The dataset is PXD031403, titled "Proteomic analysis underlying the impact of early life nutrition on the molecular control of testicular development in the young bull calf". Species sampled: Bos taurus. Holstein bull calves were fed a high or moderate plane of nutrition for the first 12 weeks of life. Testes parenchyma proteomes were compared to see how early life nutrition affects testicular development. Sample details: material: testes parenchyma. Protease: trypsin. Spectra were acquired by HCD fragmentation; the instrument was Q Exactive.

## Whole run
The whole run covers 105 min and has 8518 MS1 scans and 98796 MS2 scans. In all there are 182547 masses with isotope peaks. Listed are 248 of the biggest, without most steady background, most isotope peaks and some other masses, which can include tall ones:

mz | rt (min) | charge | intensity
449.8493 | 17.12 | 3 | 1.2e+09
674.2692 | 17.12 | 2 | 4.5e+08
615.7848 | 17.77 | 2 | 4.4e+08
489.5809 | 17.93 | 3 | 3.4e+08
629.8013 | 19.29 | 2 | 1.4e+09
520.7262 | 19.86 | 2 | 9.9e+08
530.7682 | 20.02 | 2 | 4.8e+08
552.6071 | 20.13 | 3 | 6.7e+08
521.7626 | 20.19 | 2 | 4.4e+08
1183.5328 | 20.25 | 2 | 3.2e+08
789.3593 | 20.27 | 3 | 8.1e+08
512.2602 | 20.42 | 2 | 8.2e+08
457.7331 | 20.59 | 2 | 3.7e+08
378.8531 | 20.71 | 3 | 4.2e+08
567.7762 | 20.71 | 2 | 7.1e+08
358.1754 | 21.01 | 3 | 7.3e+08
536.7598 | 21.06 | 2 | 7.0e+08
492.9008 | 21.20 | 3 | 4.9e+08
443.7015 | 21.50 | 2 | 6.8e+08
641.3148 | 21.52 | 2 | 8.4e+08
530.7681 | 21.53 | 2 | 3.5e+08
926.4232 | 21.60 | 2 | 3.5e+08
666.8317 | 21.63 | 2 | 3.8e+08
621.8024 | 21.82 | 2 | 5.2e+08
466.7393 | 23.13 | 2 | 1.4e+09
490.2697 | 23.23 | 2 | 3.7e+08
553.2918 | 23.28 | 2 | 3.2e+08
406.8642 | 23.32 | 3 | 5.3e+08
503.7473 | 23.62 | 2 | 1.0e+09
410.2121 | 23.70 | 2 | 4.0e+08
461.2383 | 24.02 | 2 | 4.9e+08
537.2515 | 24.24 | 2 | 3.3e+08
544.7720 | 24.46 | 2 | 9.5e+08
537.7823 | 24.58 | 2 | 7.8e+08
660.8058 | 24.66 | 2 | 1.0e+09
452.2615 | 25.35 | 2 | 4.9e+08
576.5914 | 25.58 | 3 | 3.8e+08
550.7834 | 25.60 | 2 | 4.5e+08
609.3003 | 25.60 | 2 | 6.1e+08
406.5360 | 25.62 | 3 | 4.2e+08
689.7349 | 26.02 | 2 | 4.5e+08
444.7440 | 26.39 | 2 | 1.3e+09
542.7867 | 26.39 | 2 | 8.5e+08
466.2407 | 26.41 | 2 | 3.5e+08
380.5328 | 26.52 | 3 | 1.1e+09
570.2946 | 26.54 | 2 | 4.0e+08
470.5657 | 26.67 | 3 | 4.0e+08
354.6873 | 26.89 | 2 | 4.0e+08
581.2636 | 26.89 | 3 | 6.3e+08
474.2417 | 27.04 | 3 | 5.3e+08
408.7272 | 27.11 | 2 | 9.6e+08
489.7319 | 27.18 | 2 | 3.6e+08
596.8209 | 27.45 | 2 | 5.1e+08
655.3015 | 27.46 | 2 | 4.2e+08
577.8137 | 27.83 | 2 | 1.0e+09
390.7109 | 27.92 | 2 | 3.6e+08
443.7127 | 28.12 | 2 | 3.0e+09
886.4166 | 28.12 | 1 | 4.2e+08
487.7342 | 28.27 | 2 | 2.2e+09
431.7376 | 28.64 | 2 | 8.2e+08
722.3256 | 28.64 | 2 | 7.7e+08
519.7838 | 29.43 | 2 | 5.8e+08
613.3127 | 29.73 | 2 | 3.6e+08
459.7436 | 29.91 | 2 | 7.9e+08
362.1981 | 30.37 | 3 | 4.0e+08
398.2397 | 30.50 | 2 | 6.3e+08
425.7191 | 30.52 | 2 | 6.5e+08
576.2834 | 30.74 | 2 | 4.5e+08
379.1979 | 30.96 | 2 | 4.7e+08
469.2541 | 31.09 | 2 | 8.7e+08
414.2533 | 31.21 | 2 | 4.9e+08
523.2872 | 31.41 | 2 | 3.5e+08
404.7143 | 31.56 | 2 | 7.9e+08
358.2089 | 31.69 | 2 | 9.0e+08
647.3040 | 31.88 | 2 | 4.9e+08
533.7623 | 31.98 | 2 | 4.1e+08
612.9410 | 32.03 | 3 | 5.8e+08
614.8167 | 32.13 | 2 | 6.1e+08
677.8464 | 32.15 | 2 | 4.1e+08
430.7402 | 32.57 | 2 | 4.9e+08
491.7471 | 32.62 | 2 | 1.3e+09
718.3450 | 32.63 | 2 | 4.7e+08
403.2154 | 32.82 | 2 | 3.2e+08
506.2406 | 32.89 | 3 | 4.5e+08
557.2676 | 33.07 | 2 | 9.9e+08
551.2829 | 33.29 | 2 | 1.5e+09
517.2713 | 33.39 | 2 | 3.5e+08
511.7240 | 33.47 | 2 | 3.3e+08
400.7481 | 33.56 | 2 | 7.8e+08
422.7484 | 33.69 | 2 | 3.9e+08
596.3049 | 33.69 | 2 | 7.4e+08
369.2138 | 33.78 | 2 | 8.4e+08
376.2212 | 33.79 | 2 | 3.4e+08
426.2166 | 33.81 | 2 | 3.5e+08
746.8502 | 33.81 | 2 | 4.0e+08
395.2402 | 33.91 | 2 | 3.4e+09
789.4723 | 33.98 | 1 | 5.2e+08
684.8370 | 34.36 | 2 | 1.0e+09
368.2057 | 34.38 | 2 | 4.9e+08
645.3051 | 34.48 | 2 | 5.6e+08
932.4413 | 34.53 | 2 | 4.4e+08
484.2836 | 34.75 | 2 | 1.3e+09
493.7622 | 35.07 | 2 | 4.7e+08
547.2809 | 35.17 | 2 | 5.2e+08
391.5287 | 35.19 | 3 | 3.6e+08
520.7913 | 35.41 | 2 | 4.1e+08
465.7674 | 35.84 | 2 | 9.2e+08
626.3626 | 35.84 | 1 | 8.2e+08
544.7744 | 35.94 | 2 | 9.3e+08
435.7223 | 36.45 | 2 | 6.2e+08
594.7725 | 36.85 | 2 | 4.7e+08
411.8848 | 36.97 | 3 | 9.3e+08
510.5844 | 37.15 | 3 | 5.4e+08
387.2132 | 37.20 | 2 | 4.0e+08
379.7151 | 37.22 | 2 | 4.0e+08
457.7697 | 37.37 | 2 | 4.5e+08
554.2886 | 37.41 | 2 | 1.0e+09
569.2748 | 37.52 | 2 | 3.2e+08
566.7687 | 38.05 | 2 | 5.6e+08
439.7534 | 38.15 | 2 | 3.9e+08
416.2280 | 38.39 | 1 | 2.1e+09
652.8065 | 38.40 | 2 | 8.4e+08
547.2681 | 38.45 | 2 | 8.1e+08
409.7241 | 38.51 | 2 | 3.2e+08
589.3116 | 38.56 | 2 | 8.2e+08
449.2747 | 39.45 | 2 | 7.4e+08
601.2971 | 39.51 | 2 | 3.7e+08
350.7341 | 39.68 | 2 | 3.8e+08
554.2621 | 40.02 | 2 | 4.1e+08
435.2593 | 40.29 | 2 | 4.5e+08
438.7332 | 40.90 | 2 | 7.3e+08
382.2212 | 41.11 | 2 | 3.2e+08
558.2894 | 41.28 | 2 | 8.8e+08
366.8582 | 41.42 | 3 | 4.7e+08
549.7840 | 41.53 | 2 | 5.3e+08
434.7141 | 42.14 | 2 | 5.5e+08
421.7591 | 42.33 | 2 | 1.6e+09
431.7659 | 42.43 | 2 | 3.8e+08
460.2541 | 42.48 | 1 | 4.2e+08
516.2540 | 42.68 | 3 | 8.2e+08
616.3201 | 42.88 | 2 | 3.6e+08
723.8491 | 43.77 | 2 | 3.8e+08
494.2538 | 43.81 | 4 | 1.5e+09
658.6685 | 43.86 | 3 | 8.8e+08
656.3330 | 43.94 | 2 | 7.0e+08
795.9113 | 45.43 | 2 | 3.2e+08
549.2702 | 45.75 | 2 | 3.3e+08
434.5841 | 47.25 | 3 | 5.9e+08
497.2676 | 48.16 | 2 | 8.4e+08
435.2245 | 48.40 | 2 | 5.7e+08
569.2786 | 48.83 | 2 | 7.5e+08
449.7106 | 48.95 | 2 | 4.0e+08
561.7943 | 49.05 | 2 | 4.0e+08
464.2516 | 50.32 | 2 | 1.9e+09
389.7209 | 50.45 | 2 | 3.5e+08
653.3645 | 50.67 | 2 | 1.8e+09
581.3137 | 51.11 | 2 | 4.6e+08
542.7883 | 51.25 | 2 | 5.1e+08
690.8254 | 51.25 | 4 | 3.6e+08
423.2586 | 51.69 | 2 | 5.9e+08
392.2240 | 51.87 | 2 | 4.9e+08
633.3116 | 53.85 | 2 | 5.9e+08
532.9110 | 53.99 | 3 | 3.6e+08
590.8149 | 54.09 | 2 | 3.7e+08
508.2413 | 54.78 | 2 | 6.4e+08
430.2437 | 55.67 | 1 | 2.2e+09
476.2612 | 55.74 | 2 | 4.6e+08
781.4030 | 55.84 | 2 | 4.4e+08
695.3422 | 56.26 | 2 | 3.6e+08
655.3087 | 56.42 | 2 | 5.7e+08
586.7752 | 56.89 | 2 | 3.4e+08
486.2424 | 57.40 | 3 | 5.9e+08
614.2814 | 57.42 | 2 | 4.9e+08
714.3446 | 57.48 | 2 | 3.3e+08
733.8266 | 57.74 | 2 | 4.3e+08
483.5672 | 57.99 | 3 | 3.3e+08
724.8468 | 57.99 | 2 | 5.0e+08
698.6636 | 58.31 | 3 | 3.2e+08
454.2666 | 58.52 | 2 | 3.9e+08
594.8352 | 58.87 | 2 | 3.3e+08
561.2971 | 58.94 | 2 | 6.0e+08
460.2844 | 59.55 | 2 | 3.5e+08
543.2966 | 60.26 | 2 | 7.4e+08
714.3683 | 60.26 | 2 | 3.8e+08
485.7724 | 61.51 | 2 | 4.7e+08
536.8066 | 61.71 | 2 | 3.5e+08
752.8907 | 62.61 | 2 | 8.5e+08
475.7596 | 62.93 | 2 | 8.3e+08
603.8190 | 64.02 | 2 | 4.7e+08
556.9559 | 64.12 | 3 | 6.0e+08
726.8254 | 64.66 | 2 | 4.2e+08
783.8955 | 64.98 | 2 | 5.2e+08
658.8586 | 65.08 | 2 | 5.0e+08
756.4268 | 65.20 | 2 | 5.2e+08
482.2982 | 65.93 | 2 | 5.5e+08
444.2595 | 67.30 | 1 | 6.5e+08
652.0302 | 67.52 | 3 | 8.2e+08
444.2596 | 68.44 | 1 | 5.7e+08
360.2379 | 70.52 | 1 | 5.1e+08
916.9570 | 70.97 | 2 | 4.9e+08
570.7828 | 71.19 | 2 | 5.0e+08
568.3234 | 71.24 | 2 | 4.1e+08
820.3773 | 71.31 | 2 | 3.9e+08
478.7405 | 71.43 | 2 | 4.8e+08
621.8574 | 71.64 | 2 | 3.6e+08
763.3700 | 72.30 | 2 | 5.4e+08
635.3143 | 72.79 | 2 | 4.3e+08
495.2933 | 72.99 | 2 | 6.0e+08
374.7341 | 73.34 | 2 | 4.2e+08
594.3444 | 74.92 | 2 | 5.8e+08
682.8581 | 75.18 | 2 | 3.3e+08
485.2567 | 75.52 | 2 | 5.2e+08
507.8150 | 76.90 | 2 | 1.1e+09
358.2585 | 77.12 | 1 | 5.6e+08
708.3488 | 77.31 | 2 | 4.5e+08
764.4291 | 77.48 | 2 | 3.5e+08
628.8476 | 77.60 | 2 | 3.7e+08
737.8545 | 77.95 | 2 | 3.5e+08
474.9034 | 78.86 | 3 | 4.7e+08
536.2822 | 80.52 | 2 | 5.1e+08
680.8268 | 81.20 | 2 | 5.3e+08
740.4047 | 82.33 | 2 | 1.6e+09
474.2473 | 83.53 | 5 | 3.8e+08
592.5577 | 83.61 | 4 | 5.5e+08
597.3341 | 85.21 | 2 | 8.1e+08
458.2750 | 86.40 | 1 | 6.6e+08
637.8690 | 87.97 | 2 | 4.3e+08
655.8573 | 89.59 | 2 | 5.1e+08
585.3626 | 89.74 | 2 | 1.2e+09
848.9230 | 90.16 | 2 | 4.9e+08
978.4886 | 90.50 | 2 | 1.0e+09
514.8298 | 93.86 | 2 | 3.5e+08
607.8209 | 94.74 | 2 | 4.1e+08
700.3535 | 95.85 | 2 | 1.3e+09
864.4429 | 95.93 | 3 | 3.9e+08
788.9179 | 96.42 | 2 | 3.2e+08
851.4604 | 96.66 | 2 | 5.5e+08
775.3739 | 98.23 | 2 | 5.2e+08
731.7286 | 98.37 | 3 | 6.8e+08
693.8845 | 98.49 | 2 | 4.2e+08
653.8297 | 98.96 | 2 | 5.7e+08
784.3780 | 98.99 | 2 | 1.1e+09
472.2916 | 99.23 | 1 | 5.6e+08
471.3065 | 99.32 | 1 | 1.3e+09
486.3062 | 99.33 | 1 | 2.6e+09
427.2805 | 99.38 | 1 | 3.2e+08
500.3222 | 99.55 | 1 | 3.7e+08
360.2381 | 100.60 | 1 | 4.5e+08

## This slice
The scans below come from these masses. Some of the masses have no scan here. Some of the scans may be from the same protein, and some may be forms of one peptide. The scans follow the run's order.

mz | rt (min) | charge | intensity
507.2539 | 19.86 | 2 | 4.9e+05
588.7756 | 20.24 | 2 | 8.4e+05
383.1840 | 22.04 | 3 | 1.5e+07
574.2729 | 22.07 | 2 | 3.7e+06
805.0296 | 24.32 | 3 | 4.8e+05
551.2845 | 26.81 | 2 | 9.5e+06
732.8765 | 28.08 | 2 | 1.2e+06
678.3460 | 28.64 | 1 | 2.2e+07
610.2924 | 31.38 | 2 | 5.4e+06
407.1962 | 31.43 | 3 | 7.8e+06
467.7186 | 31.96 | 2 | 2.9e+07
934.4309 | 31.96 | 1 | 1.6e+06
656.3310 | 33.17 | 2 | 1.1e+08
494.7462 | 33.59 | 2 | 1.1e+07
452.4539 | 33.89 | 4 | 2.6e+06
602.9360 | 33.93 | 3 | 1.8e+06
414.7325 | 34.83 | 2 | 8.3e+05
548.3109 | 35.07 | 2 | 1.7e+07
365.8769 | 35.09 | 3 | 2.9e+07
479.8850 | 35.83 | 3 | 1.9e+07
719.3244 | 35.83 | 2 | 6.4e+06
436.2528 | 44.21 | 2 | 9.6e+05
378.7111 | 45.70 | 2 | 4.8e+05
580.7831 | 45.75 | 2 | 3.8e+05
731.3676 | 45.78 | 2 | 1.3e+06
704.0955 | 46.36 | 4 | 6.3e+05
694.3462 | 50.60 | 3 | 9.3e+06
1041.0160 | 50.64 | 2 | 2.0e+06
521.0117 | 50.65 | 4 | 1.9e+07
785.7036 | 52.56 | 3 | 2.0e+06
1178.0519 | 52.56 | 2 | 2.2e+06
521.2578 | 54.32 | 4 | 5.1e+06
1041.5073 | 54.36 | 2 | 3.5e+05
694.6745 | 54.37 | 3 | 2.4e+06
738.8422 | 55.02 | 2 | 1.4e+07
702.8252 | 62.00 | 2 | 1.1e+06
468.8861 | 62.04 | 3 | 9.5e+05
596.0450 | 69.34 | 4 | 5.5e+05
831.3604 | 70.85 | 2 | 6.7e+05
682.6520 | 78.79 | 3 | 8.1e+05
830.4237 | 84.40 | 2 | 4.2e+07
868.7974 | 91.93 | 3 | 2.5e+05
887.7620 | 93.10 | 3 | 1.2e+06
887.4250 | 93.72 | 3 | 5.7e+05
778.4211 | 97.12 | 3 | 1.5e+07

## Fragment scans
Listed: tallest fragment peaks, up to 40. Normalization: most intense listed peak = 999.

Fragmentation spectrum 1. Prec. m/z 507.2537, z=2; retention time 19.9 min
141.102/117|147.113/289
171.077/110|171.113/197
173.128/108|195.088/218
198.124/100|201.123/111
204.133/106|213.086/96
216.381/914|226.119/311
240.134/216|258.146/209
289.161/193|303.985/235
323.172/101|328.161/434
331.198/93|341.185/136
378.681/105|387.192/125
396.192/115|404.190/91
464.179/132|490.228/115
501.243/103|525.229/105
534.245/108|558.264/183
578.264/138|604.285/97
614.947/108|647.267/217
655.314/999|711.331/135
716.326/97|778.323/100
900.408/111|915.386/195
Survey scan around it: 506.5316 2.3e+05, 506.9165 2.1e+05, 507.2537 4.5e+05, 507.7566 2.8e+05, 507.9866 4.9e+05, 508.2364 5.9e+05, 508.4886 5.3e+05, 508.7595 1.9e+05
Fragment ions: y2 +NR = 289.16 | y3 +D = 404.19 | y4 +P = 501.24 | y5 +G = 558.26 | y6 +P = 655.31 | y6 2+ = 328.16 | y7 2+ +T = 378.68 | y9 +GS = 900.41 | b2 +LG = 171.11 | b3 +S = 258.15 | b3-H2O = 240.13 | b4-H2O = 341.19
Proposed peptide: LGSTPGPDNR
Posterior probability: 0.99

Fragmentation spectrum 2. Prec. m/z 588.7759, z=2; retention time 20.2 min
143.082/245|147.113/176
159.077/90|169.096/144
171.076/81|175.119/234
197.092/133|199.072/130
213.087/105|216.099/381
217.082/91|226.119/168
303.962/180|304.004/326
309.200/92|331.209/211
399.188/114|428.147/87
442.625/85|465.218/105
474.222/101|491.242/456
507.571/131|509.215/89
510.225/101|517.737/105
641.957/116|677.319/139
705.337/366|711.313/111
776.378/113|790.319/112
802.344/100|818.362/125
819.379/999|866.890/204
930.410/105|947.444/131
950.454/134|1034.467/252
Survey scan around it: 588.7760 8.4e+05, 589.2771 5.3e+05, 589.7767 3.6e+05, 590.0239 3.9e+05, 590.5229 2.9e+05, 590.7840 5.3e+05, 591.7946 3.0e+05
Fragment ions: y1 +R = 175.12 | y3 +GV = 331.21 | y4 +C[+57.0215] = 491.24 | y6 +DV = 705.34 | y7 +N = 819.38 | y8 +Q = 947.44 | y8 2+ = 474.22 | y9 +S = 1034.47 | y9 2+ = 517.74 | b2 +AA = 143.08 | y8-NH3 = 930.41 | y8-H2O 2+ = 465.22 | int AS = 159.08 | int SQ = 216.10
Proposed peptide: AASQNDVC[+57.0215]GVR
Posterior probability: 0.99

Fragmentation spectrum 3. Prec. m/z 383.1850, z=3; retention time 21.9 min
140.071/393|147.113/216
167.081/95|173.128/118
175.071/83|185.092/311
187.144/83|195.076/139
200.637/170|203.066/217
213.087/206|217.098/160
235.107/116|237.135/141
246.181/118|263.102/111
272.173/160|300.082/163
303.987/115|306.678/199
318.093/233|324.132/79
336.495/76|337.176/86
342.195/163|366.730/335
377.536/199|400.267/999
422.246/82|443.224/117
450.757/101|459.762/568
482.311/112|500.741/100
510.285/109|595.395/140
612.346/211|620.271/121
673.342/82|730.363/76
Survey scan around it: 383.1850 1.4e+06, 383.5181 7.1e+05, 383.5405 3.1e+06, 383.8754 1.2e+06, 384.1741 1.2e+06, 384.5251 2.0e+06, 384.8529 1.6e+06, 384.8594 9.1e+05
Fragment ions: y1 +K = 147.11 | y3 +PR = 400.27 | y3 2+ = 200.64 | y5 +PD = 612.35 | y5 2+ = 306.68 | y6 2+ +A = 342.20 | y8 2+ +SD = 443.22 | y9 2+ +D = 500.74 | b2 +FD = 263.10 | a2 = 235.11 | int DSD-H2O = 300.08 | int DSD = 318.09
Proposed peptide: FDSDAPDPRK
Posterior probability: 0.99

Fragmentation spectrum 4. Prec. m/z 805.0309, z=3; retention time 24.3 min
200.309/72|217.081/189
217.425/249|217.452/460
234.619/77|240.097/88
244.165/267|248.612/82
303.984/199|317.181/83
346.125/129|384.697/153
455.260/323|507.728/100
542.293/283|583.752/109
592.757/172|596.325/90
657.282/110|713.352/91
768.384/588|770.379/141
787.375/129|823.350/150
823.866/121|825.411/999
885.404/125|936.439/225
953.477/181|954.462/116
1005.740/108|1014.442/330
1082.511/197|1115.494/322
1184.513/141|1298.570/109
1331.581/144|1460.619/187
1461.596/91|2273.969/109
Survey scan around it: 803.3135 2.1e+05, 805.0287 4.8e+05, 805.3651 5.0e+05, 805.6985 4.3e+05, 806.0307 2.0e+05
Fragment ions: y2 +PK = 244.17 | y4 +PN = 455.26 | y5 +S = 542.29 | y7 +PE = 768.38 | y7 2+ = 384.70 | y8 +G = 825.41 | y9 +Q = 953.48 | y10 +E = 1082.51 | b6 = 713.35 | b7 +G = 770.38 | b8 +D = 885.40 | b9 +E = 1014.44 | b9 2+ = 507.73 | b10 +T = 1115.49 | b12 +SE = 1331.58 | b13 +E = 1460.62 | b15 2+ +QG = 823.35 | y9-NH3 = 936.44 | b11-H2O = 1184.51 | b11-H2O 2+ = 592.76 | b12-H2O 2+ = 657.28 | int SE = 217.08 | int DET = 346.13
Proposed peptide: ALERDQGDETSEEQGPESPNPK
Posterior probability: 0.99

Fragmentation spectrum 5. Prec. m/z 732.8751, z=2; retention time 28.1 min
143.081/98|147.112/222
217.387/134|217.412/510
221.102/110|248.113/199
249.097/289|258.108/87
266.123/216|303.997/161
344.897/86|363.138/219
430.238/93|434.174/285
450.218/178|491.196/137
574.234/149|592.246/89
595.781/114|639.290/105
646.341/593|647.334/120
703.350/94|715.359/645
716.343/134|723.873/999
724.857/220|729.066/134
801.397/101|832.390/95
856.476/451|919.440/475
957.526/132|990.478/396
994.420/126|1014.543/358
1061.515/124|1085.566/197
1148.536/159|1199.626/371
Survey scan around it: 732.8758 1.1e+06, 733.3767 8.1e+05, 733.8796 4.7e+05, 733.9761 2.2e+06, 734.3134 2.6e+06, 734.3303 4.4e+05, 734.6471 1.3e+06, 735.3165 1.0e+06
Fragment ions: y1 +K = 147.11 | y4 +SSE = 450.22 | y6 +PV = 646.34 | y8 +PL = 856.48 | y9 +T = 957.53 | y10 +G = 1014.54 | y11 +A = 1085.57 | y12 +N = 1199.63 | b2 +QH = 266.12 | b2-H2O = 248.11 | b2-NH3 = 249.10 | b3-NH3 = 363.14 | b4-NH3 = 434.17 | b5-NH3 = 491.20 | b6-NH3 = 592.25 | b8-H2O = 801.40 | prec-H2O 2+ = 723.87
Proposed peptide: QHNAGTPLPVSSEK
Posterior probability: 0.99

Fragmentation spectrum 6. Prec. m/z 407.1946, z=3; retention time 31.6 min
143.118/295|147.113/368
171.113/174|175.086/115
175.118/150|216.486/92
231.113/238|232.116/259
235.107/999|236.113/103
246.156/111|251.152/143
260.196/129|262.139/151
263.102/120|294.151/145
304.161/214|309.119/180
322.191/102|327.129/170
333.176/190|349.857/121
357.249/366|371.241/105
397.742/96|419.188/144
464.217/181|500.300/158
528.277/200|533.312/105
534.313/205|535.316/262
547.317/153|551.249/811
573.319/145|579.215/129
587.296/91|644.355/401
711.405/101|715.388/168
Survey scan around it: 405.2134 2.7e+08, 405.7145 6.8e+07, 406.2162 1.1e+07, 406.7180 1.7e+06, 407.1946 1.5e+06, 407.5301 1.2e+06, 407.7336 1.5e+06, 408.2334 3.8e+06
Fragment ions: y1 +R = 175.12 | y2 +E = 304.16 | y3 +D = 419.19 | y4 +C[+57.0215] = 579.22 | b4 = 528.28 | a3 = 371.24
Proposed peptide: ERLELC[+57.0215]DER
Posterior probability: 0.90

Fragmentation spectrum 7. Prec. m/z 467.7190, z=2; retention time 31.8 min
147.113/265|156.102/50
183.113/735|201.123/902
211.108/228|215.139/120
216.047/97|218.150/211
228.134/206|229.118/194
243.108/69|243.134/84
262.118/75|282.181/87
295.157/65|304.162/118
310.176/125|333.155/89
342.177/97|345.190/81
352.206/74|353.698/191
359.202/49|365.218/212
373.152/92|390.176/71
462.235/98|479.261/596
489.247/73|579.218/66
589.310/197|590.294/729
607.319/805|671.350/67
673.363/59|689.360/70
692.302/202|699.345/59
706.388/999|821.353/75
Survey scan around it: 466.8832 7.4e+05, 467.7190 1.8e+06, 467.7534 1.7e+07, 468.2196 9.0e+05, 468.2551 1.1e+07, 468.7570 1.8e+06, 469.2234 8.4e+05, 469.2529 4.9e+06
Relative to scan 6, this peptide measures about 285.14 Da lighter. Shared peaks include that scan's y2 and y4. Moved by the same mass: that scan's b4 to 243.13 (b2 here).
Fragment ions: y2 +ER = 304.16 | y4 +C[+57.0215]D = 579.22 | y5 +L = 692.30 | y6 +E = 821.35 | b2 +LE = 243.13 | a2 = 215.14
Proposed peptide: LELC[+57.0215]DER
Posterior probability: 0.90
Likely co-fragmented peptide: EVVQNFAK, 2+, precursor 467.75. Ions: y1 = 147.11 | y2 = 218.15 | b2 = 229.12 | y3 = 365.22 | y4 = 479.26 | y5 = 607.32 | y6 = 706.39

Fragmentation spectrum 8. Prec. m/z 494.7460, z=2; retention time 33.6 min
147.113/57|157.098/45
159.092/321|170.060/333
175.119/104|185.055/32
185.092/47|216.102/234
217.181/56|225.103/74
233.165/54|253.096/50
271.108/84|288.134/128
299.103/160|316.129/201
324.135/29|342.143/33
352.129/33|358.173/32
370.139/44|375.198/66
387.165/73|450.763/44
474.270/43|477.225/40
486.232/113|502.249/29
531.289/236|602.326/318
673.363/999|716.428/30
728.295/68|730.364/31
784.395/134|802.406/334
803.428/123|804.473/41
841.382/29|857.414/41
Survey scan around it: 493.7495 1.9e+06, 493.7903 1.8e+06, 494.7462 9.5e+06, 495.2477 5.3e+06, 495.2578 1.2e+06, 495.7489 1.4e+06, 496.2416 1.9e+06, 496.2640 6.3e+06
Fragment ions: y1 +R = 175.12 | y3 +AE = 375.20 | y4 +V = 474.27 | y5 +G = 531.29 | y6 +A = 602.33 | y7 +A = 673.36 | y8 +E = 802.41 | b2 +WE = 316.13 | b3 +A = 387.17 | y3-NH3 = 358.17 | y8-H2O = 784.40 | a2 = 288.13 | prec-NH3 2+ = 486.23 | int GV = 157.10 | immonium W = 159.09
Proposed peptide: WEAAGVAER
Posterior probability: 0.99

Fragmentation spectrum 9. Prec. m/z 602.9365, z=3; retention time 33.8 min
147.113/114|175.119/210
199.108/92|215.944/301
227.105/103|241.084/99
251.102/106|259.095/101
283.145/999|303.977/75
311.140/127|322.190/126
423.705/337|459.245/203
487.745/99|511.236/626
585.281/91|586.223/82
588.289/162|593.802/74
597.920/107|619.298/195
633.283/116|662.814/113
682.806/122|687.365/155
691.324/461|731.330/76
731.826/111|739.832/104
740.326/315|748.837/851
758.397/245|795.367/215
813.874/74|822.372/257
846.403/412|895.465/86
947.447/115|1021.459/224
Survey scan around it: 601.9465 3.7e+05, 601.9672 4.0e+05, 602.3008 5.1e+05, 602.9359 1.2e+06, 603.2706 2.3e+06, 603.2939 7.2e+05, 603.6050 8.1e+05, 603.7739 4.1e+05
Fragment ions: y1 +R = 175.12 | y2 +F = 322.19 | y3 +H = 459.25 | y4 +E = 588.29 | y5 +V = 687.37 | y6 +A = 758.40 | y7 +H = 895.47 | y11 2+ = 619.30 | y12 2+ +S = 662.81 | y13 2+ +G = 691.32 | y14 2+ +D = 748.84 | y15 2+ +F = 822.37 | b2 +YF = 311.14 | y13-NH3 2+ = 682.81 | y14-H2O 2+ = 739.83 | y14-NH3 2+ = 740.33 | a2 = 283.15
Proposed peptide: YFDGSGGNNHAVEHFR
Posterior probability: 0.99

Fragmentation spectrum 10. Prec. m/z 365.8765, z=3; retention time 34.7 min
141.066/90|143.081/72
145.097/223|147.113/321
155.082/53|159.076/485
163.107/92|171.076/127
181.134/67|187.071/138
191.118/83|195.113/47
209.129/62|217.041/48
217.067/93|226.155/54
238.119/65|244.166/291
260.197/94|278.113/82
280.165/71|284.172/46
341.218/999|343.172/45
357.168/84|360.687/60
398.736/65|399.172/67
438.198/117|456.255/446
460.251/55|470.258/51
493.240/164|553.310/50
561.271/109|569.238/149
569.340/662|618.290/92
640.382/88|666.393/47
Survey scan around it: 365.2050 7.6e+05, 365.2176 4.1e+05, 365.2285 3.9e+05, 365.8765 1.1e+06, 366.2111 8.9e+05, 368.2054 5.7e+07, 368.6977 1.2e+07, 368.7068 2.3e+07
Fragment ions: y1 +K = 147.11 | y2 +P = 244.17 | y3 +P = 341.22 | y7 2+ = 398.74 | b2 +DA = 187.07 | b5 +LLR = 569.34 | b6 +A = 640.38 | y2-H2O = 226.16 | a2 = 159.08 | int PP = 195.11 | int RAD = 343.17 | int LRAD = 456.26
Proposed peptide: DALLRADPPK
Posterior probability: 0.98

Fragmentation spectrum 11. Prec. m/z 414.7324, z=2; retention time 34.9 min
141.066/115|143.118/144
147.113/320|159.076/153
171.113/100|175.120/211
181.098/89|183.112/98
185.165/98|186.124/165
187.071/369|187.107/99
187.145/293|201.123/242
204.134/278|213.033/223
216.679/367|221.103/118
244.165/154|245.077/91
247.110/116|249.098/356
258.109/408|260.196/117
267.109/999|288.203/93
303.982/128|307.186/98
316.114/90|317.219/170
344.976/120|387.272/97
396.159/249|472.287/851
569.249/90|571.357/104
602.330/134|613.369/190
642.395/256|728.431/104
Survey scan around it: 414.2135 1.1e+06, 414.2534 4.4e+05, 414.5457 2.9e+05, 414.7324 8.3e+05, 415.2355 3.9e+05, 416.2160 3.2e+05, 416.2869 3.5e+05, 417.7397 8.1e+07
Fragment ions: y1 +R = 175.12 | y2 +L = 288.20 | y4 +PS = 472.29 | y5 +V = 571.36 | y6 +A = 642.40 | b2 +GE = 187.07 | b3 +A = 258.11 | a2 = 159.08
Proposed peptide: GEAVPSLR
Posterior probability: 0.99

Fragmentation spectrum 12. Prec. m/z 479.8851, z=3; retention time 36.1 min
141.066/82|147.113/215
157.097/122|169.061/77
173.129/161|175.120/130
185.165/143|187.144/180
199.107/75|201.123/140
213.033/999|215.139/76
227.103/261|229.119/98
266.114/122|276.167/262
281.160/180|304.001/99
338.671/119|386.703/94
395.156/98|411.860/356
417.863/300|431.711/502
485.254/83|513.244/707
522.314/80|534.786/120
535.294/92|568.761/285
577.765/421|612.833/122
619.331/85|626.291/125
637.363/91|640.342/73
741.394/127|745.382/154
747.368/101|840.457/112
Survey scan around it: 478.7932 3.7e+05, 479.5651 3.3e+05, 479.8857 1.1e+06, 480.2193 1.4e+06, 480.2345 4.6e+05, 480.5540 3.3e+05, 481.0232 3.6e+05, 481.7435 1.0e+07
Fragment ions: y1 +R = 175.12 | y2 +T = 276.17 | y4 2+ +RE = 281.16 | y5 2+ +D = 338.67 | y6 2+ +W = 431.71 | y7 2+ +Y = 513.24 | y8 2+ +E = 577.77 | y9 2+ +P = 626.29 | y9 3+ = 417.86 | y8-H2O 2+ = 568.76 | b2-H2O = 169.06 | b3-H2O = 266.11 | b4-H2O = 395.16
Proposed peptide: EGPEYWDRETR
Posterior probability: 0.99

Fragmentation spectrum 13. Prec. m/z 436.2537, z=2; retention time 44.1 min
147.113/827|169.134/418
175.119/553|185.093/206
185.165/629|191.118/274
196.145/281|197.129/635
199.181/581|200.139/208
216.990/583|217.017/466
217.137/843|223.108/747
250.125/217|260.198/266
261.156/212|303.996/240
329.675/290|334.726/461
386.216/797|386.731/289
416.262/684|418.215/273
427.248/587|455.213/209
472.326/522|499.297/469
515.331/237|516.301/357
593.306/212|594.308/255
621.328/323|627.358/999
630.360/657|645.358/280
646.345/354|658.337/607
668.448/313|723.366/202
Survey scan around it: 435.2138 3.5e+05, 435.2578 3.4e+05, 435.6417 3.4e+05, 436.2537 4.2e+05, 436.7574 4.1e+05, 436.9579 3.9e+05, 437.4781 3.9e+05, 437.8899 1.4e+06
Fragment ions: y1 +R = 175.12 | y4 +GLA = 416.26 | y5 +V = 515.33 | y6 +D = 630.36 | prec-H2O 2+ = 427.25
Proposed peptide: QLDVGLAR
Posterior probability: 0.98

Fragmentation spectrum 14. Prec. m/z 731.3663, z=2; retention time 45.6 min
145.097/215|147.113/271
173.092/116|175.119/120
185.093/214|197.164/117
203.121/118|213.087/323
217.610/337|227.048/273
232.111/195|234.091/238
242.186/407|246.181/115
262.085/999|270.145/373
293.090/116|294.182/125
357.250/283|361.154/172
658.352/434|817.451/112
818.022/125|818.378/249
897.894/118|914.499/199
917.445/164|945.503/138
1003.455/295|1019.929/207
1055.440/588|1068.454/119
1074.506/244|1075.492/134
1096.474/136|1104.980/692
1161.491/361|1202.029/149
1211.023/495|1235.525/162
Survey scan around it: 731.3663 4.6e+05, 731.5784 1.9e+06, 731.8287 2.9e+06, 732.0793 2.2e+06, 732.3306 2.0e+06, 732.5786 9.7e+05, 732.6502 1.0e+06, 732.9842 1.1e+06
Fragment ions: y1 +K = 147.11 | y3 +PL = 357.25 | y7 = 817.45 | y8 +Q = 945.50 | b2 +TA = 173.09 | y2-H2O = 242.19 | a2 = 145.10
Proposed peptide: TADTQQETVMPLK
Posterior probability: 0.90

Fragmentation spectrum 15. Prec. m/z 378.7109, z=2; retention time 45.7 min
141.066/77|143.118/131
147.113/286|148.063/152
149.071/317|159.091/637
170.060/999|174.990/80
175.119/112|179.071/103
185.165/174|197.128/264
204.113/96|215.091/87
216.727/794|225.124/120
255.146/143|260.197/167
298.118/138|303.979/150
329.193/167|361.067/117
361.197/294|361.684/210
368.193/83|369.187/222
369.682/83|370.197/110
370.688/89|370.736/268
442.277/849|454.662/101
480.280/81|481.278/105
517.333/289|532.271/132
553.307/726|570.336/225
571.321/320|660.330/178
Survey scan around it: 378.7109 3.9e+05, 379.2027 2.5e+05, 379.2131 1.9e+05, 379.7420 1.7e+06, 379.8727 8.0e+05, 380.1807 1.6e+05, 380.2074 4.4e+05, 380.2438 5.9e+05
Fragment ions: nothing assigned
Proposed peptide: not identified

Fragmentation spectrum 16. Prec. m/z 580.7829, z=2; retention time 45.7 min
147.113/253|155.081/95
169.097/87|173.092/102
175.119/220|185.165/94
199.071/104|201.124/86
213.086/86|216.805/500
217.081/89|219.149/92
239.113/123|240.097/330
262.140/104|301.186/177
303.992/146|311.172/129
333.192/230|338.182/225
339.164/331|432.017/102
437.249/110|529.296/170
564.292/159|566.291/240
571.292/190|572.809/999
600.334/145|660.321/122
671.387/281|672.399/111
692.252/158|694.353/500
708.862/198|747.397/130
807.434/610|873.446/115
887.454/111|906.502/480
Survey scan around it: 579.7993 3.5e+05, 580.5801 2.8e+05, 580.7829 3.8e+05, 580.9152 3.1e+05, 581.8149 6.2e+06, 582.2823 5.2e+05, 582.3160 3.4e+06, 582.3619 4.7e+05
Fragment ions: y1 +K = 147.11 | y2 +W = 333.19 | y6 = 671.39 | y8 +SE = 887.45
Proposed peptide: EGSSEGPAIWK
Posterior probability: 0.85

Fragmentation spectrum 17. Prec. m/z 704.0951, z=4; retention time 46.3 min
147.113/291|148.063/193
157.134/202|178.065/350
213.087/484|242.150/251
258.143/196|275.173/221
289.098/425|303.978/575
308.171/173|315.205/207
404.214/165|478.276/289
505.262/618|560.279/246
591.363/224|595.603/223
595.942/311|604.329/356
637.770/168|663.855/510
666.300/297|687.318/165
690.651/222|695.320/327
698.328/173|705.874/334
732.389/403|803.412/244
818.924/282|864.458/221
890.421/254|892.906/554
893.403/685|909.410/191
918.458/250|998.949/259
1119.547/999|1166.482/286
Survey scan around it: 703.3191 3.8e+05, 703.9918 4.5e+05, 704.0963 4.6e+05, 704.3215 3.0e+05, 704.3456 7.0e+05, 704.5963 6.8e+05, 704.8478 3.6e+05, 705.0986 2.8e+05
Fragment ions: y1 +K = 147.11 | y2 +Q = 275.17 | y3 +E = 404.21 | y4 +T = 505.26 | y5 +V = 604.33 | y6 +Q = 732.39 | y8 +GE = 918.46 | b3 +LGH = 308.17 | b5 +GL = 478.28 | b6 +L = 591.36 | b9 +SGE = 864.46 | b14 2+ = 705.87 | b16 2+ +PE = 818.92 | y2-NH3 = 258.14
Proposed peptide: LGHGLLSGEYSKPAPESGDGEQVTEQK
Posterior probability: 0.99

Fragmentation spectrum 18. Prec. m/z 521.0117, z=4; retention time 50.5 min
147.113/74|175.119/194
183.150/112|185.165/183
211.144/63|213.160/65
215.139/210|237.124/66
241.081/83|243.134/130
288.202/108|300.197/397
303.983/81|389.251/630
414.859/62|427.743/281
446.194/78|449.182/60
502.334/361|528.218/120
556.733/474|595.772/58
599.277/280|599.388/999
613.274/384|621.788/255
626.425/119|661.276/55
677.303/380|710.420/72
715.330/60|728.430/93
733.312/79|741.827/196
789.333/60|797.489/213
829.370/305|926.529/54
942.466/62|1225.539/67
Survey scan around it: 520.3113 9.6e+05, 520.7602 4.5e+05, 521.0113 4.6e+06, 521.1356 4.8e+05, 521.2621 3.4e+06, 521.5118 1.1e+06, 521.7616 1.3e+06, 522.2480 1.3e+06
Fragment ions: y1 +R = 175.12 | y2 +L = 288.20 | y3 +T = 389.25 | y4 +L = 502.33 | y5 +P = 599.39 | y5 2+ = 300.20 | y6 +E = 728.43 | b5 = 661.28 | b6 +Q = 789.33 | b8 2+ +HE = 528.22 | b9 2+ +G = 556.73 | b10 +L = 1225.54 | b10 2+ = 613.27 | b11 2+ +Q = 677.30 | b12 2+ +E = 741.83 | y6-H2O = 710.42 | b12-NH3 2+ = 733.31 | a2 = 237.12 | int PL-CO = 183.15 | int PL = 211.14 | int LT = 215.14
Proposed peptide: YTC[+57.0215]HVQHEGLQEPLTLR
Posterior probability: 0.99

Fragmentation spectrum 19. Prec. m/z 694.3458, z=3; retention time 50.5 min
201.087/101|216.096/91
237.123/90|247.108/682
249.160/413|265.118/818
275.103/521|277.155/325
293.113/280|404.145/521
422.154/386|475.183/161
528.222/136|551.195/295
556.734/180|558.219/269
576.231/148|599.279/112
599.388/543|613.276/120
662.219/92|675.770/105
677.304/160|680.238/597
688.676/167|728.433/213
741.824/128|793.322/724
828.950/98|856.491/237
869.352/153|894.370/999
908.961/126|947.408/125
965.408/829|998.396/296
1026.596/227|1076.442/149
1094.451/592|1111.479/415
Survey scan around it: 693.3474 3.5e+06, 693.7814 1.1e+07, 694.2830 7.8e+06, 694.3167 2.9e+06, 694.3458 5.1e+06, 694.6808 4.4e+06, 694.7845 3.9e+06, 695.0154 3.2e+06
The same neutral mass as scan 18, at another charge and at about the same time. The peaks in common include scan 18's b8 2+, b9 2+, b10 2+, b11 2+, b12 2+, y5 and y6.
Fragment ions: y5 = 599.39 | y6 +E = 728.43 | y7 +Q = 856.49 | y9 +GL = 1026.60 | y14 2+ = 828.95 | y15 2+ +C[+57.0215] = 908.96 | b2 +YT = 265.12 | b8 2+ = 528.22 | b9 2+ +G = 556.73 | b10 2+ +L = 613.28 | b11 2+ +Q = 677.30 | b12 2+ +E = 741.82 | b2-H2O = 247.11 | b9-H2O = 1094.45 | a2 = 237.12 | prec-NH3 3+ = 688.68
Proposed peptide: YTC[+57.0215]HVQHEGLQEPLTLR
Posterior probability: 0.90

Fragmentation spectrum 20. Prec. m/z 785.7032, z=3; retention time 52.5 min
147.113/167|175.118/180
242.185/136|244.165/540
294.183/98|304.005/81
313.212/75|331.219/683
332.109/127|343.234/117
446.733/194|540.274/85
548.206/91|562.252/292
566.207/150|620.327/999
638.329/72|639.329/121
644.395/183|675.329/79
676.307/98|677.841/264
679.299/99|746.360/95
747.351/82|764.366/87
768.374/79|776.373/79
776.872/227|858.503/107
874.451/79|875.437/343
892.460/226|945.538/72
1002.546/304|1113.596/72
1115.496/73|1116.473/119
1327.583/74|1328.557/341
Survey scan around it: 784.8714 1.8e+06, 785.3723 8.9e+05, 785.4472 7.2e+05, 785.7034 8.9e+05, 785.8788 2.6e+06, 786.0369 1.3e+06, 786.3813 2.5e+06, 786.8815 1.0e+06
Fragment ions: y1 +K = 147.11 | y2 +P = 244.17 | y3 +V = 343.23 | y6 +SLT = 644.40 | y8 +DV = 858.50 | y9 +S = 945.54 | y10 +G = 1002.55 | b7 = 764.37 | y11-NH3 = 1113.60 | b6-NH3 = 676.31 | b7-H2O = 746.36
Proposed peptide: QTYTQAASGDSDQGSDVSLTVPK
Posterior probability: 0.90

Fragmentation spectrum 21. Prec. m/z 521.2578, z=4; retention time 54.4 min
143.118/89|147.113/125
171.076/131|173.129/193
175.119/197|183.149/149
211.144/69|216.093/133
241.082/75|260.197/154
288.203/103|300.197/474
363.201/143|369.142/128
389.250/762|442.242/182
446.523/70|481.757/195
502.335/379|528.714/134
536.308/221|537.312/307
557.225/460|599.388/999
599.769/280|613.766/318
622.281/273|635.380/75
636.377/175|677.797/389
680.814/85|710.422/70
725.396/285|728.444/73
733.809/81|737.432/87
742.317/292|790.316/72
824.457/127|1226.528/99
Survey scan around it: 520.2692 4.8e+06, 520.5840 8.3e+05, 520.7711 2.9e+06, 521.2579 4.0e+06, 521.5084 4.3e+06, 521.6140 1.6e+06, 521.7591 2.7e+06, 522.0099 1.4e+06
Against scan 18, this peptide measures about 0.98 Da heavier. The peaks in common include that scan's y1, y2, y3, y4, y5 and y5 2+. Shifted by that mass, divided by the ion's charge: that scan's b6 to 790.32, b8 2+ to 528.71, b9 2+ to 557.23, b10 to 1226.53, b10 2+ to 613.77.
Fragment ions: y1 +R = 175.12 | y2 +L = 288.20 | y3 +T = 389.25 | y4 +L = 502.34 | y5 +P = 599.39 | y5 2+ = 300.20 | b6 = 790.32 | b8 2+ +HE = 528.71 | b9 2+ +G = 557.23 | b10 +L = 1226.53 | b10 2+ = 613.77 | b11 2+ +Q = 677.80 | b12 2+ +E = 742.32 | y6-H2O = 710.42 | b12-NH3 2+ = 733.81 | int PL-CO = 183.15 | int PL = 211.14
Proposed peptide: YTC[+57.0215]HVQ[+0.9840]HEGLQEPLTLR
Posterior probability: 0.90

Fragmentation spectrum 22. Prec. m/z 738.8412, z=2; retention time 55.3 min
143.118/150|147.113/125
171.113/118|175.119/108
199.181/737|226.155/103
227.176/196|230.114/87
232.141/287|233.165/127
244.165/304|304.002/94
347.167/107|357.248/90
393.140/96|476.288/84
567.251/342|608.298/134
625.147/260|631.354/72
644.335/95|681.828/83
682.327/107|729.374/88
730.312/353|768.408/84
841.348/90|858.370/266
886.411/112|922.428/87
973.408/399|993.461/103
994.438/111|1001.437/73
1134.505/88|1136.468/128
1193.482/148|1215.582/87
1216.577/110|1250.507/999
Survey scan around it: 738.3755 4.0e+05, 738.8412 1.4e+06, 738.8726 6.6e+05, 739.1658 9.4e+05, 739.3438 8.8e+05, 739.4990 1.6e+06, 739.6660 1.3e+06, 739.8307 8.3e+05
Fragment ions: y1 +R = 175.12 | y2 +G = 232.14 | y3 +D = 347.17 | y5 +GY = 567.25 | y6 +Y = 730.31 | y7 +Q = 858.37 | y8 +D = 973.41 | y9 +Y = 1136.47 | y10 +G = 1193.48 | y11 +G = 1250.51 | b2 +LL = 227.18 | y7-NH3 = 841.35 | a2 = 199.18 | int LG-CO = 143.12 | int LG = 171.11 | int GGYD = 393.14
Proposed peptide: LLGGYDQYGYDGR
Posterior probability: 0.99

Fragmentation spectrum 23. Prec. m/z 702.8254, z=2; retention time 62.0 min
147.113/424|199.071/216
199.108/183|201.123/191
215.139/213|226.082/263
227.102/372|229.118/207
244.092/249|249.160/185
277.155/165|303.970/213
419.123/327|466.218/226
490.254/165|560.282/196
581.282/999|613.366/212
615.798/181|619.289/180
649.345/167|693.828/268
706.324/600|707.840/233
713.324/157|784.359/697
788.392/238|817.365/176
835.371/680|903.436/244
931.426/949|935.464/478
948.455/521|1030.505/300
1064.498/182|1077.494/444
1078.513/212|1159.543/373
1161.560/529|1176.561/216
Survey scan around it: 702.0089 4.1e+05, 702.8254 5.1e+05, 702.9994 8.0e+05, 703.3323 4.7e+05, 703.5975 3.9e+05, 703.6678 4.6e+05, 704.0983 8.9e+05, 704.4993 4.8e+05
Fragment ions: y1 +K = 147.11 | y4 +HFE = 560.28 | y6 +DL = 788.39 | y7 +F = 935.46 | y8 +E = 1064.50 | y9 +P = 1161.56 | y9 2+ = 581.28 | b2 +EN = 244.09 | b2-H2O = 226.08
Proposed peptide: ENPEFDLHFEK
Posterior probability: 0.99

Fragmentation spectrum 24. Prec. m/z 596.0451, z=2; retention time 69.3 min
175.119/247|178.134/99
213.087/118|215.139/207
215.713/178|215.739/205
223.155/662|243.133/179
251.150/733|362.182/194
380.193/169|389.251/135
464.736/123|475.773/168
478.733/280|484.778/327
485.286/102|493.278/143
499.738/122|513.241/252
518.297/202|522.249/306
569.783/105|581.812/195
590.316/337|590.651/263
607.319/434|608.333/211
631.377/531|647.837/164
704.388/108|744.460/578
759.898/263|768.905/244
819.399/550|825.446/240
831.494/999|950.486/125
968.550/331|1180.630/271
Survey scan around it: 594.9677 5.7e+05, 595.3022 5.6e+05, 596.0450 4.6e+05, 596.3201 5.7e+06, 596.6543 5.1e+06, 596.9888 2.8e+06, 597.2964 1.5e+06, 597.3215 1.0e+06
Fragment ions: nothing assigned
Proposed peptide: no confident match
Seems to contain ions of: HLEINPDHSIIETLR, 3+, precursor 596.32. Ions: y1 = 175.12 | b2 = 251.15 | b3 = 380.19 | y3 = 389.25 | b4 = 493.28 | y4 = 518.30 | b5 = 607.32 | y5 = 631.38 | y6 = 744.46 | b7 = 819.40 | y7 = 831.49 | y8 = 968.55 | y10 = 1180.63

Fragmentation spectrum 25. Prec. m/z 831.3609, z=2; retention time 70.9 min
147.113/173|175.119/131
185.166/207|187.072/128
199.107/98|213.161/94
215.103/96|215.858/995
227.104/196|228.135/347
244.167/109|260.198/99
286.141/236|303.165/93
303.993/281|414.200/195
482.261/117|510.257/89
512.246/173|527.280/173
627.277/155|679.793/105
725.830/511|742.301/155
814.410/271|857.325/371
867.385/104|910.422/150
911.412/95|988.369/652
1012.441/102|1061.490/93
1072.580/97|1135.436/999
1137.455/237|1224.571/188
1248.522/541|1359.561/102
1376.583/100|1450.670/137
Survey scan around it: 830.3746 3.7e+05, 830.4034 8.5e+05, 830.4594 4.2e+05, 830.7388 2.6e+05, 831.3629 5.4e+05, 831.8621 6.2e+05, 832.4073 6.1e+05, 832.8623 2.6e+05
Fragment ions: y1 +R = 175.12 | y4 +SYS = 512.25 | y5 +D = 627.28 | y6 +D = 742.30 | y7 +D = 857.33 | y8 +M = 988.37 | y9 +F = 1135.44 | y10 +L = 1248.52 | y11 +Q = 1376.58 | b2 +AD = 187.07 | b3 +V = 286.14 | b4 +Q = 414.20 | b5 +L = 527.28 | y11-NH3 = 1359.56 | y11-H2O 2+ = 679.79 | b5-NH3 = 510.26 | int DV = 215.10 | int VQ = 228.14
Proposed peptide: ADVQLFMDDDSYSR
Posterior probability: 0.99

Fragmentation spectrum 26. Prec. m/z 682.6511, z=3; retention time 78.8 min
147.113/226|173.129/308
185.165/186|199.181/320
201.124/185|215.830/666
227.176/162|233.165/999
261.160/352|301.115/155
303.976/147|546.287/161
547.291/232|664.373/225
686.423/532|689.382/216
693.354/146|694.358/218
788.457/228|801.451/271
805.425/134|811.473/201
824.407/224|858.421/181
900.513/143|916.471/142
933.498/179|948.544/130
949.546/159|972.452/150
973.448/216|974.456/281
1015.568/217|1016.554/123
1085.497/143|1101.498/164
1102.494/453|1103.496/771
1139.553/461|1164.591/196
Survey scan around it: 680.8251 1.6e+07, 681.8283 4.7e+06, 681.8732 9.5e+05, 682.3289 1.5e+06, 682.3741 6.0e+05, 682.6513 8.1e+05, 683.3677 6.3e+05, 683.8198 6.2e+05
Fragment ions: y6 = 686.42 | y7 +D = 801.45 | y8 +V = 900.51
Proposed peptide: EEEEEEEELVDPLTTVR
Posterior probability: 0.60

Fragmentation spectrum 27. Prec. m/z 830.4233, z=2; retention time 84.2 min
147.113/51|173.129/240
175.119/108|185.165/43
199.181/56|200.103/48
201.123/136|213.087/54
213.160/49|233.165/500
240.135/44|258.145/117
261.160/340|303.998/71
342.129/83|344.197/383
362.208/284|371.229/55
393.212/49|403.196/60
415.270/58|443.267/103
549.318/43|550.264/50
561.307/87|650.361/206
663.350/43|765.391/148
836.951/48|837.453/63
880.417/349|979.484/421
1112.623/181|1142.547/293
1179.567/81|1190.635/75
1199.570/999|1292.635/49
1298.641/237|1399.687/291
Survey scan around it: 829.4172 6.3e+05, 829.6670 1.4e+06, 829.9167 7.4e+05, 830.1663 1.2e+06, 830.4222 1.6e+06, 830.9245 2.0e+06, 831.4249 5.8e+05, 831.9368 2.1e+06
Fragment ions: y1 +R = 175.12 | y4 +QFV = 549.32 | y5 +T = 650.36 | y6 +D = 765.39 | y7 +D = 880.42 | y8 +V = 979.48 | y9 +Y = 1142.55 | y10 +G = 1199.57 | y11 +V = 1298.64 | y12 +T = 1399.69 | b2 +FI = 261.16 | b3 +T = 362.21 | b3-H2O = 344.20 | b4-H2O = 443.27 | b6-H2O = 663.35 | a2 = 233.17 | int TV-CO = 173.13 | int TV = 201.12 | int TVG-H2O = 240.14 | int TVG = 258.15 | int ITVG = 371.23
Proposed peptide: FITVGYVDDTQFVR
Posterior probability: 0.99

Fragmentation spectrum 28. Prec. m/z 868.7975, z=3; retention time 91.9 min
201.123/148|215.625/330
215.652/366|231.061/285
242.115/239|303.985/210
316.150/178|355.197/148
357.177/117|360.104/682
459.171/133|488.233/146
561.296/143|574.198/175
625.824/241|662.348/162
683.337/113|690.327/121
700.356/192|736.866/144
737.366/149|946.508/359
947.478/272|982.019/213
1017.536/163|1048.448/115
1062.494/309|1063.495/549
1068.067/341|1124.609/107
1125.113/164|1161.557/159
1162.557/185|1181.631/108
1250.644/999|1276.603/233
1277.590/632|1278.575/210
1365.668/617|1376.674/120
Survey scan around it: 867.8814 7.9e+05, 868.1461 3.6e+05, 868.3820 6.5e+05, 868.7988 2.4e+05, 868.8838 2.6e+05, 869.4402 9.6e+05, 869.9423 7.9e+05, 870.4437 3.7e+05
Fragment ions: y11 2+ = 662.35 | y17 2+ = 946.51 | y18 2+ +A = 982.02 | y19 2+ +A = 1017.54 | y20 2+ +T = 1068.07 | y21 2+ +L = 1124.61 | b3 +QDL = 357.18 | y21 2+ isotope = 1125.11
Proposed peptide: QDLLTAAPASEIAEGLNLHTIRDR
Posterior probability: 0.90

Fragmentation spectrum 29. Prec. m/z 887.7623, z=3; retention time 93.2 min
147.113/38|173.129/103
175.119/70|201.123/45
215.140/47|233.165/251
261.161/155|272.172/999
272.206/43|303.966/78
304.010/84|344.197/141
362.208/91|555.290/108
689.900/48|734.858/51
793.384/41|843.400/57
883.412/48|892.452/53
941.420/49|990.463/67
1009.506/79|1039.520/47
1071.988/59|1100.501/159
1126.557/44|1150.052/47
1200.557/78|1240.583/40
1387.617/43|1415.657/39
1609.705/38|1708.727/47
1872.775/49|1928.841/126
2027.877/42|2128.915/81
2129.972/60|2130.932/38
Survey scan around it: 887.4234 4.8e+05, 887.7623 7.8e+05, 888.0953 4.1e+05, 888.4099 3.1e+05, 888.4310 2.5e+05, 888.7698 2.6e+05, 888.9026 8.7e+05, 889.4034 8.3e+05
Fragment ions: y1 +R = 175.12 | y2 +P = 272.17 | y5 +APD = 555.29 | y15 2+ = 883.41 | y17 2+ +VD = 990.46 | y18 2+ +Y = 1071.99 | y19 2+ +G = 1100.50 | y20 2+ +V = 1150.05 | y21 2+ +T = 1200.56 | b2 +FI = 261.16 | b3 +T = 362.21 | b3-H2O = 344.20 | a2 = 233.17 | int TV-CO = 173.13 | int TV = 201.12 | int IT = 215.14
Proposed peptide: FITVGYVDDTQFVRFDSDAPDPR isolated at M+1
Posterior probability: 0.90

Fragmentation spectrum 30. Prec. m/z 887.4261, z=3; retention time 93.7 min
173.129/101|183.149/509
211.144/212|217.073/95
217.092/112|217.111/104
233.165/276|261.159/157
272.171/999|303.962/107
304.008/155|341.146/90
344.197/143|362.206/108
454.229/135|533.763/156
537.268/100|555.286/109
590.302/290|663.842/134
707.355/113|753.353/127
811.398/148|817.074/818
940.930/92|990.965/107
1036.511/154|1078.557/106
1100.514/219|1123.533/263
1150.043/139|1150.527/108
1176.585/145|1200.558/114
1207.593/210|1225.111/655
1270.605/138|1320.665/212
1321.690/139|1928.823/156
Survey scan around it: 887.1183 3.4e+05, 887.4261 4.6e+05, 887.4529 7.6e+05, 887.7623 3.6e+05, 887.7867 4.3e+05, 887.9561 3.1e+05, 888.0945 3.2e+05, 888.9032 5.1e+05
Fragment ions: y2 +PR = 272.17 | y5 +APD = 555.29 | y16 2+ = 940.93 | y19 2+ +GYV = 1100.51 | y20 2+ +V = 1150.04 | y21 2+ +T = 1200.56 | b2 +FI = 261.16 | b3 +T = 362.21 | y5-H2O = 537.27 | b3-H2O = 344.20 | a2 = 233.17
Proposed peptide: FITVGYVDDTQFVRFDSDAPDPR
Posterior probability: 0.90

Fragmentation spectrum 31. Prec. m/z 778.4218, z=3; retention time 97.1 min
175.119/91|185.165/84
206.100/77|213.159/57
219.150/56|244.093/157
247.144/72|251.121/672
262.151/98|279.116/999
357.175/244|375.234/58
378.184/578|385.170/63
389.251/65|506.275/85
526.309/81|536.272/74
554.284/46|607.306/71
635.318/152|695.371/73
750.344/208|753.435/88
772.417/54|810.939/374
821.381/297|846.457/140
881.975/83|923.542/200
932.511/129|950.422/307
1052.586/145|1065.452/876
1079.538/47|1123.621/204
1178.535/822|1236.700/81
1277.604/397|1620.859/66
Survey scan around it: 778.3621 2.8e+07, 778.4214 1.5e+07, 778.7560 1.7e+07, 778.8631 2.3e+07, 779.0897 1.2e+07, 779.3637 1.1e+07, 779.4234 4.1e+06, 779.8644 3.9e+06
Against scan 28, this peptide measures about 271.13 Da lighter. Shared peaks include scan 28's b3. Shifted by that mass, divided by the ion's charge: scan 28's y17 2+ to 810.94 (y15 2+ here), y18 2+ to 846.46 (y16 2+ here), y19 2+ to 881.98 (y17 2+ here).
Fragment ions: y1 +R = 175.12 | y3 +TI = 389.25 | y4 +H = 526.31 | y6 +NL = 753.44 | y8 +GL = 923.54 | y9 +E = 1052.59 | y10 +A = 1123.62 | y11 +I = 1236.70 | y15 = 1620.86 | y15 2+ = 810.94 | y16 2+ +A = 846.46 | y17 2+ +A = 881.98 | b2 +QD = 244.09 | b3 +L = 357.18 | b5-NH3 = 554.28 | b7-H2O = 695.37 | b11-H2O = 1079.54 | prec-H2O 3+ = 772.42 | int PASE = 385.17
Proposed peptide: QDLLTAAPASEIAEGLNLHTIR
Posterior probability: 0.99
Likely co-fragmented peptide: MFVLDEADEMLSR, 2+, precursor 778.36. Ions: y2 = 262.15 | b2 = 279.12 | y3 = 375.23 | b3 = 378.18 | y4 = 506.28 | y5 = 635.32 | y6 = 750.34 | y7 = 821.38 | y8 = 950.42 | y9 = 1065.45 | y10 = 1178.54 | y11 = 1277.60

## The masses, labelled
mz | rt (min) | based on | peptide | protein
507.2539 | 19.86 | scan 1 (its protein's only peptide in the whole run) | LGSTPGPDNR | EZHIP (rests on one peptide)
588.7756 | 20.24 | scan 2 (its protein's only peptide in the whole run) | AASQNDVC[+57.0215]GVR | KANK1 (rests on one peptide)
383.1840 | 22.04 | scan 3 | FDSDAPDPRK | MHC class I antigen (O77973)
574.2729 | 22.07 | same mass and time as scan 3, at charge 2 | FDSDAPDPRK | MHC class I antigen (O77973)
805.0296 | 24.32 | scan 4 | ALERDQGDETSEEQGPESPNPK | OGFR
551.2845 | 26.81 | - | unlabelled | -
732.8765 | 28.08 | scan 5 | QHNAGTPLPVSSEK | EXOC1
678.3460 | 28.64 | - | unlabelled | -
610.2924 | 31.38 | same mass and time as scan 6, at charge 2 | ERLELC[+57.0215]DER | UQCRH
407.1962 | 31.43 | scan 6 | ERLELC[+57.0215]DER | UQCRH
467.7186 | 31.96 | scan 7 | LELC[+57.0215]DER | UQCRH
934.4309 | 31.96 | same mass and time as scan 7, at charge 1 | LELC[+57.0215]DER | UQCRH
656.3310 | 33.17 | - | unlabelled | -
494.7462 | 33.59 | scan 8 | WEAAGVAER | MHC class I antigen (O77973)
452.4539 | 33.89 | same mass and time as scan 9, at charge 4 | YFDGSGGNNHAVEHFR | USP5
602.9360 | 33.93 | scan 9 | YFDGSGGNNHAVEHFR | USP5
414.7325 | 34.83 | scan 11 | GEAVPSLR | MACIR
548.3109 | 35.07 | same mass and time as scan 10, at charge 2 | DALLRADPPK | MHC class I antigen (O77973)
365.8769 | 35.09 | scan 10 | DALLRADPPK | MHC class I antigen (O77973)
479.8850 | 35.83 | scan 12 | EGPEYWDRETR | MHC class I antigen (O77973)
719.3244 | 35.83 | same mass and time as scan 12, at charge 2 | EGPEYWDRETR | MHC class I antigen (O77973)
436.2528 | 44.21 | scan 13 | QLDVGLAR | MACIR
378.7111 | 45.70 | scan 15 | unlabelled | -
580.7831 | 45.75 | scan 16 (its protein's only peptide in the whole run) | EGSSEGPAIWK | IRF9 (rests on one peptide)
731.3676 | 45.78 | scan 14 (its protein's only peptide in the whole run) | TADTQQETVMPLK | CALD1 (rests on one peptide)
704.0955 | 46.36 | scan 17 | LGHGLLSGEYSKPAPESGDGEQVTEQK | USP5
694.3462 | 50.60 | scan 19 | YTC[+57.0215]HVQHEGLQEPLTLR | MHC class I antigen (O77973)
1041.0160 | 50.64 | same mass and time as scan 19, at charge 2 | YTC[+57.0215]HVQHEGLQEPLTLR | MHC class I antigen (O77973)
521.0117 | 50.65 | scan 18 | YTC[+57.0215]HVQHEGLQEPLTLR | MHC class I antigen (O77973)
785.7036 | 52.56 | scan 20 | QTYTQAASGDSDQGSDVSLTVPK | MHC class I antigen (O77973)
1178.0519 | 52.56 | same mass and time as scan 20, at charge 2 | QTYTQAASGDSDQGSDVSLTVPK | MHC class I antigen (O77973)
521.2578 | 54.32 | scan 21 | YTC[+57.0215]HVQ[+0.9840]HEGLQEPLTLR | MHC class I antigen (O77973)
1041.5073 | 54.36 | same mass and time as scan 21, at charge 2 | YTC[+57.0215]HVQ[+0.9840]HEGLQEPLTLR | MHC class I antigen (O77973)
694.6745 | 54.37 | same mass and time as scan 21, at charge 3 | YTC[+57.0215]HVQ[+0.9840]HEGLQEPLTLR | MHC class I antigen (O77973)
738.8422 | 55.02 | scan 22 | LLGGYDQYGYDGR | MHC class I antigen (O77973)
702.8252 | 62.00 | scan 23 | ENPEFDLHFEK | EXOC1
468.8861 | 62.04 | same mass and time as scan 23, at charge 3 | ENPEFDLHFEK | EXOC1
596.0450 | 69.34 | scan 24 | unlabelled | -
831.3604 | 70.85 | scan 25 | ADVQLFMDDDSYSR | CAV2
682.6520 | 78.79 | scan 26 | EEEEEEEELVDPLTTVR (uncertain) | UQCRH, if the peptide is right
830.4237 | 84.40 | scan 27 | FITVGYVDDTQFVR | MHC class I antigen (O77973)
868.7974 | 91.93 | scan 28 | QDLLTAAPASEIAEGLNLHTIRDR | ARL3
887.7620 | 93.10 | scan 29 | FITVGYVDDTQFVRFDSDAPDPR isolated at M+1 | MHC class I antigen (O77973)
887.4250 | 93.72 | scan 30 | FITVGYVDDTQFVRFDSDAPDPR | MHC class I antigen (O77973)
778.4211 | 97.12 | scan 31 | QDLLTAAPASEIAEGLNLHTIR | ARL3

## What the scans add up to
- Scans 3, 8, 10, 12, 18, 19, 20, 21, 22, 27, 29 and 30: 9 peptides of MHC class I antigen (4221.1, O77973). These scans cover residues 46-69, 79-89, 133-145, 171-179, 201-210, 281-297 and 338-360 of its 361 residues.
- Scans 5 and 23: 2 peptides of Exocyst complex component 1 (EXOC1, F1MC63). These scans cover residues 86-96 and 588-601 of its 919 residues.
- Scans 6 and 7: 2 peptides of Cytochrome b-c1 complex subunit 6, mitochondrial (UQCRH, P00126). These scans cover residues 48-56 of its 91 residues. Scan 26 may belong here too.
- Scans 9 and 17: 2 peptides of Ubiquitin carboxyl-terminal hydrolase (USP5, F1N3P2). These scans cover residues 223-238 and 380-406 of its 858 residues.
- Scans 11 and 13: 2 peptides of Macrophage immunometabolism regulator (MACIR, Q3ZBS1). These scans cover residues 85-92 and 95-102 of its 207 residues.
- Scans 28 and 31: 2 peptides of ADP-ribosylation factor-like protein 3 (ARL3, Q2TBW6). These scans cover residues 128-151 of its 182 residues.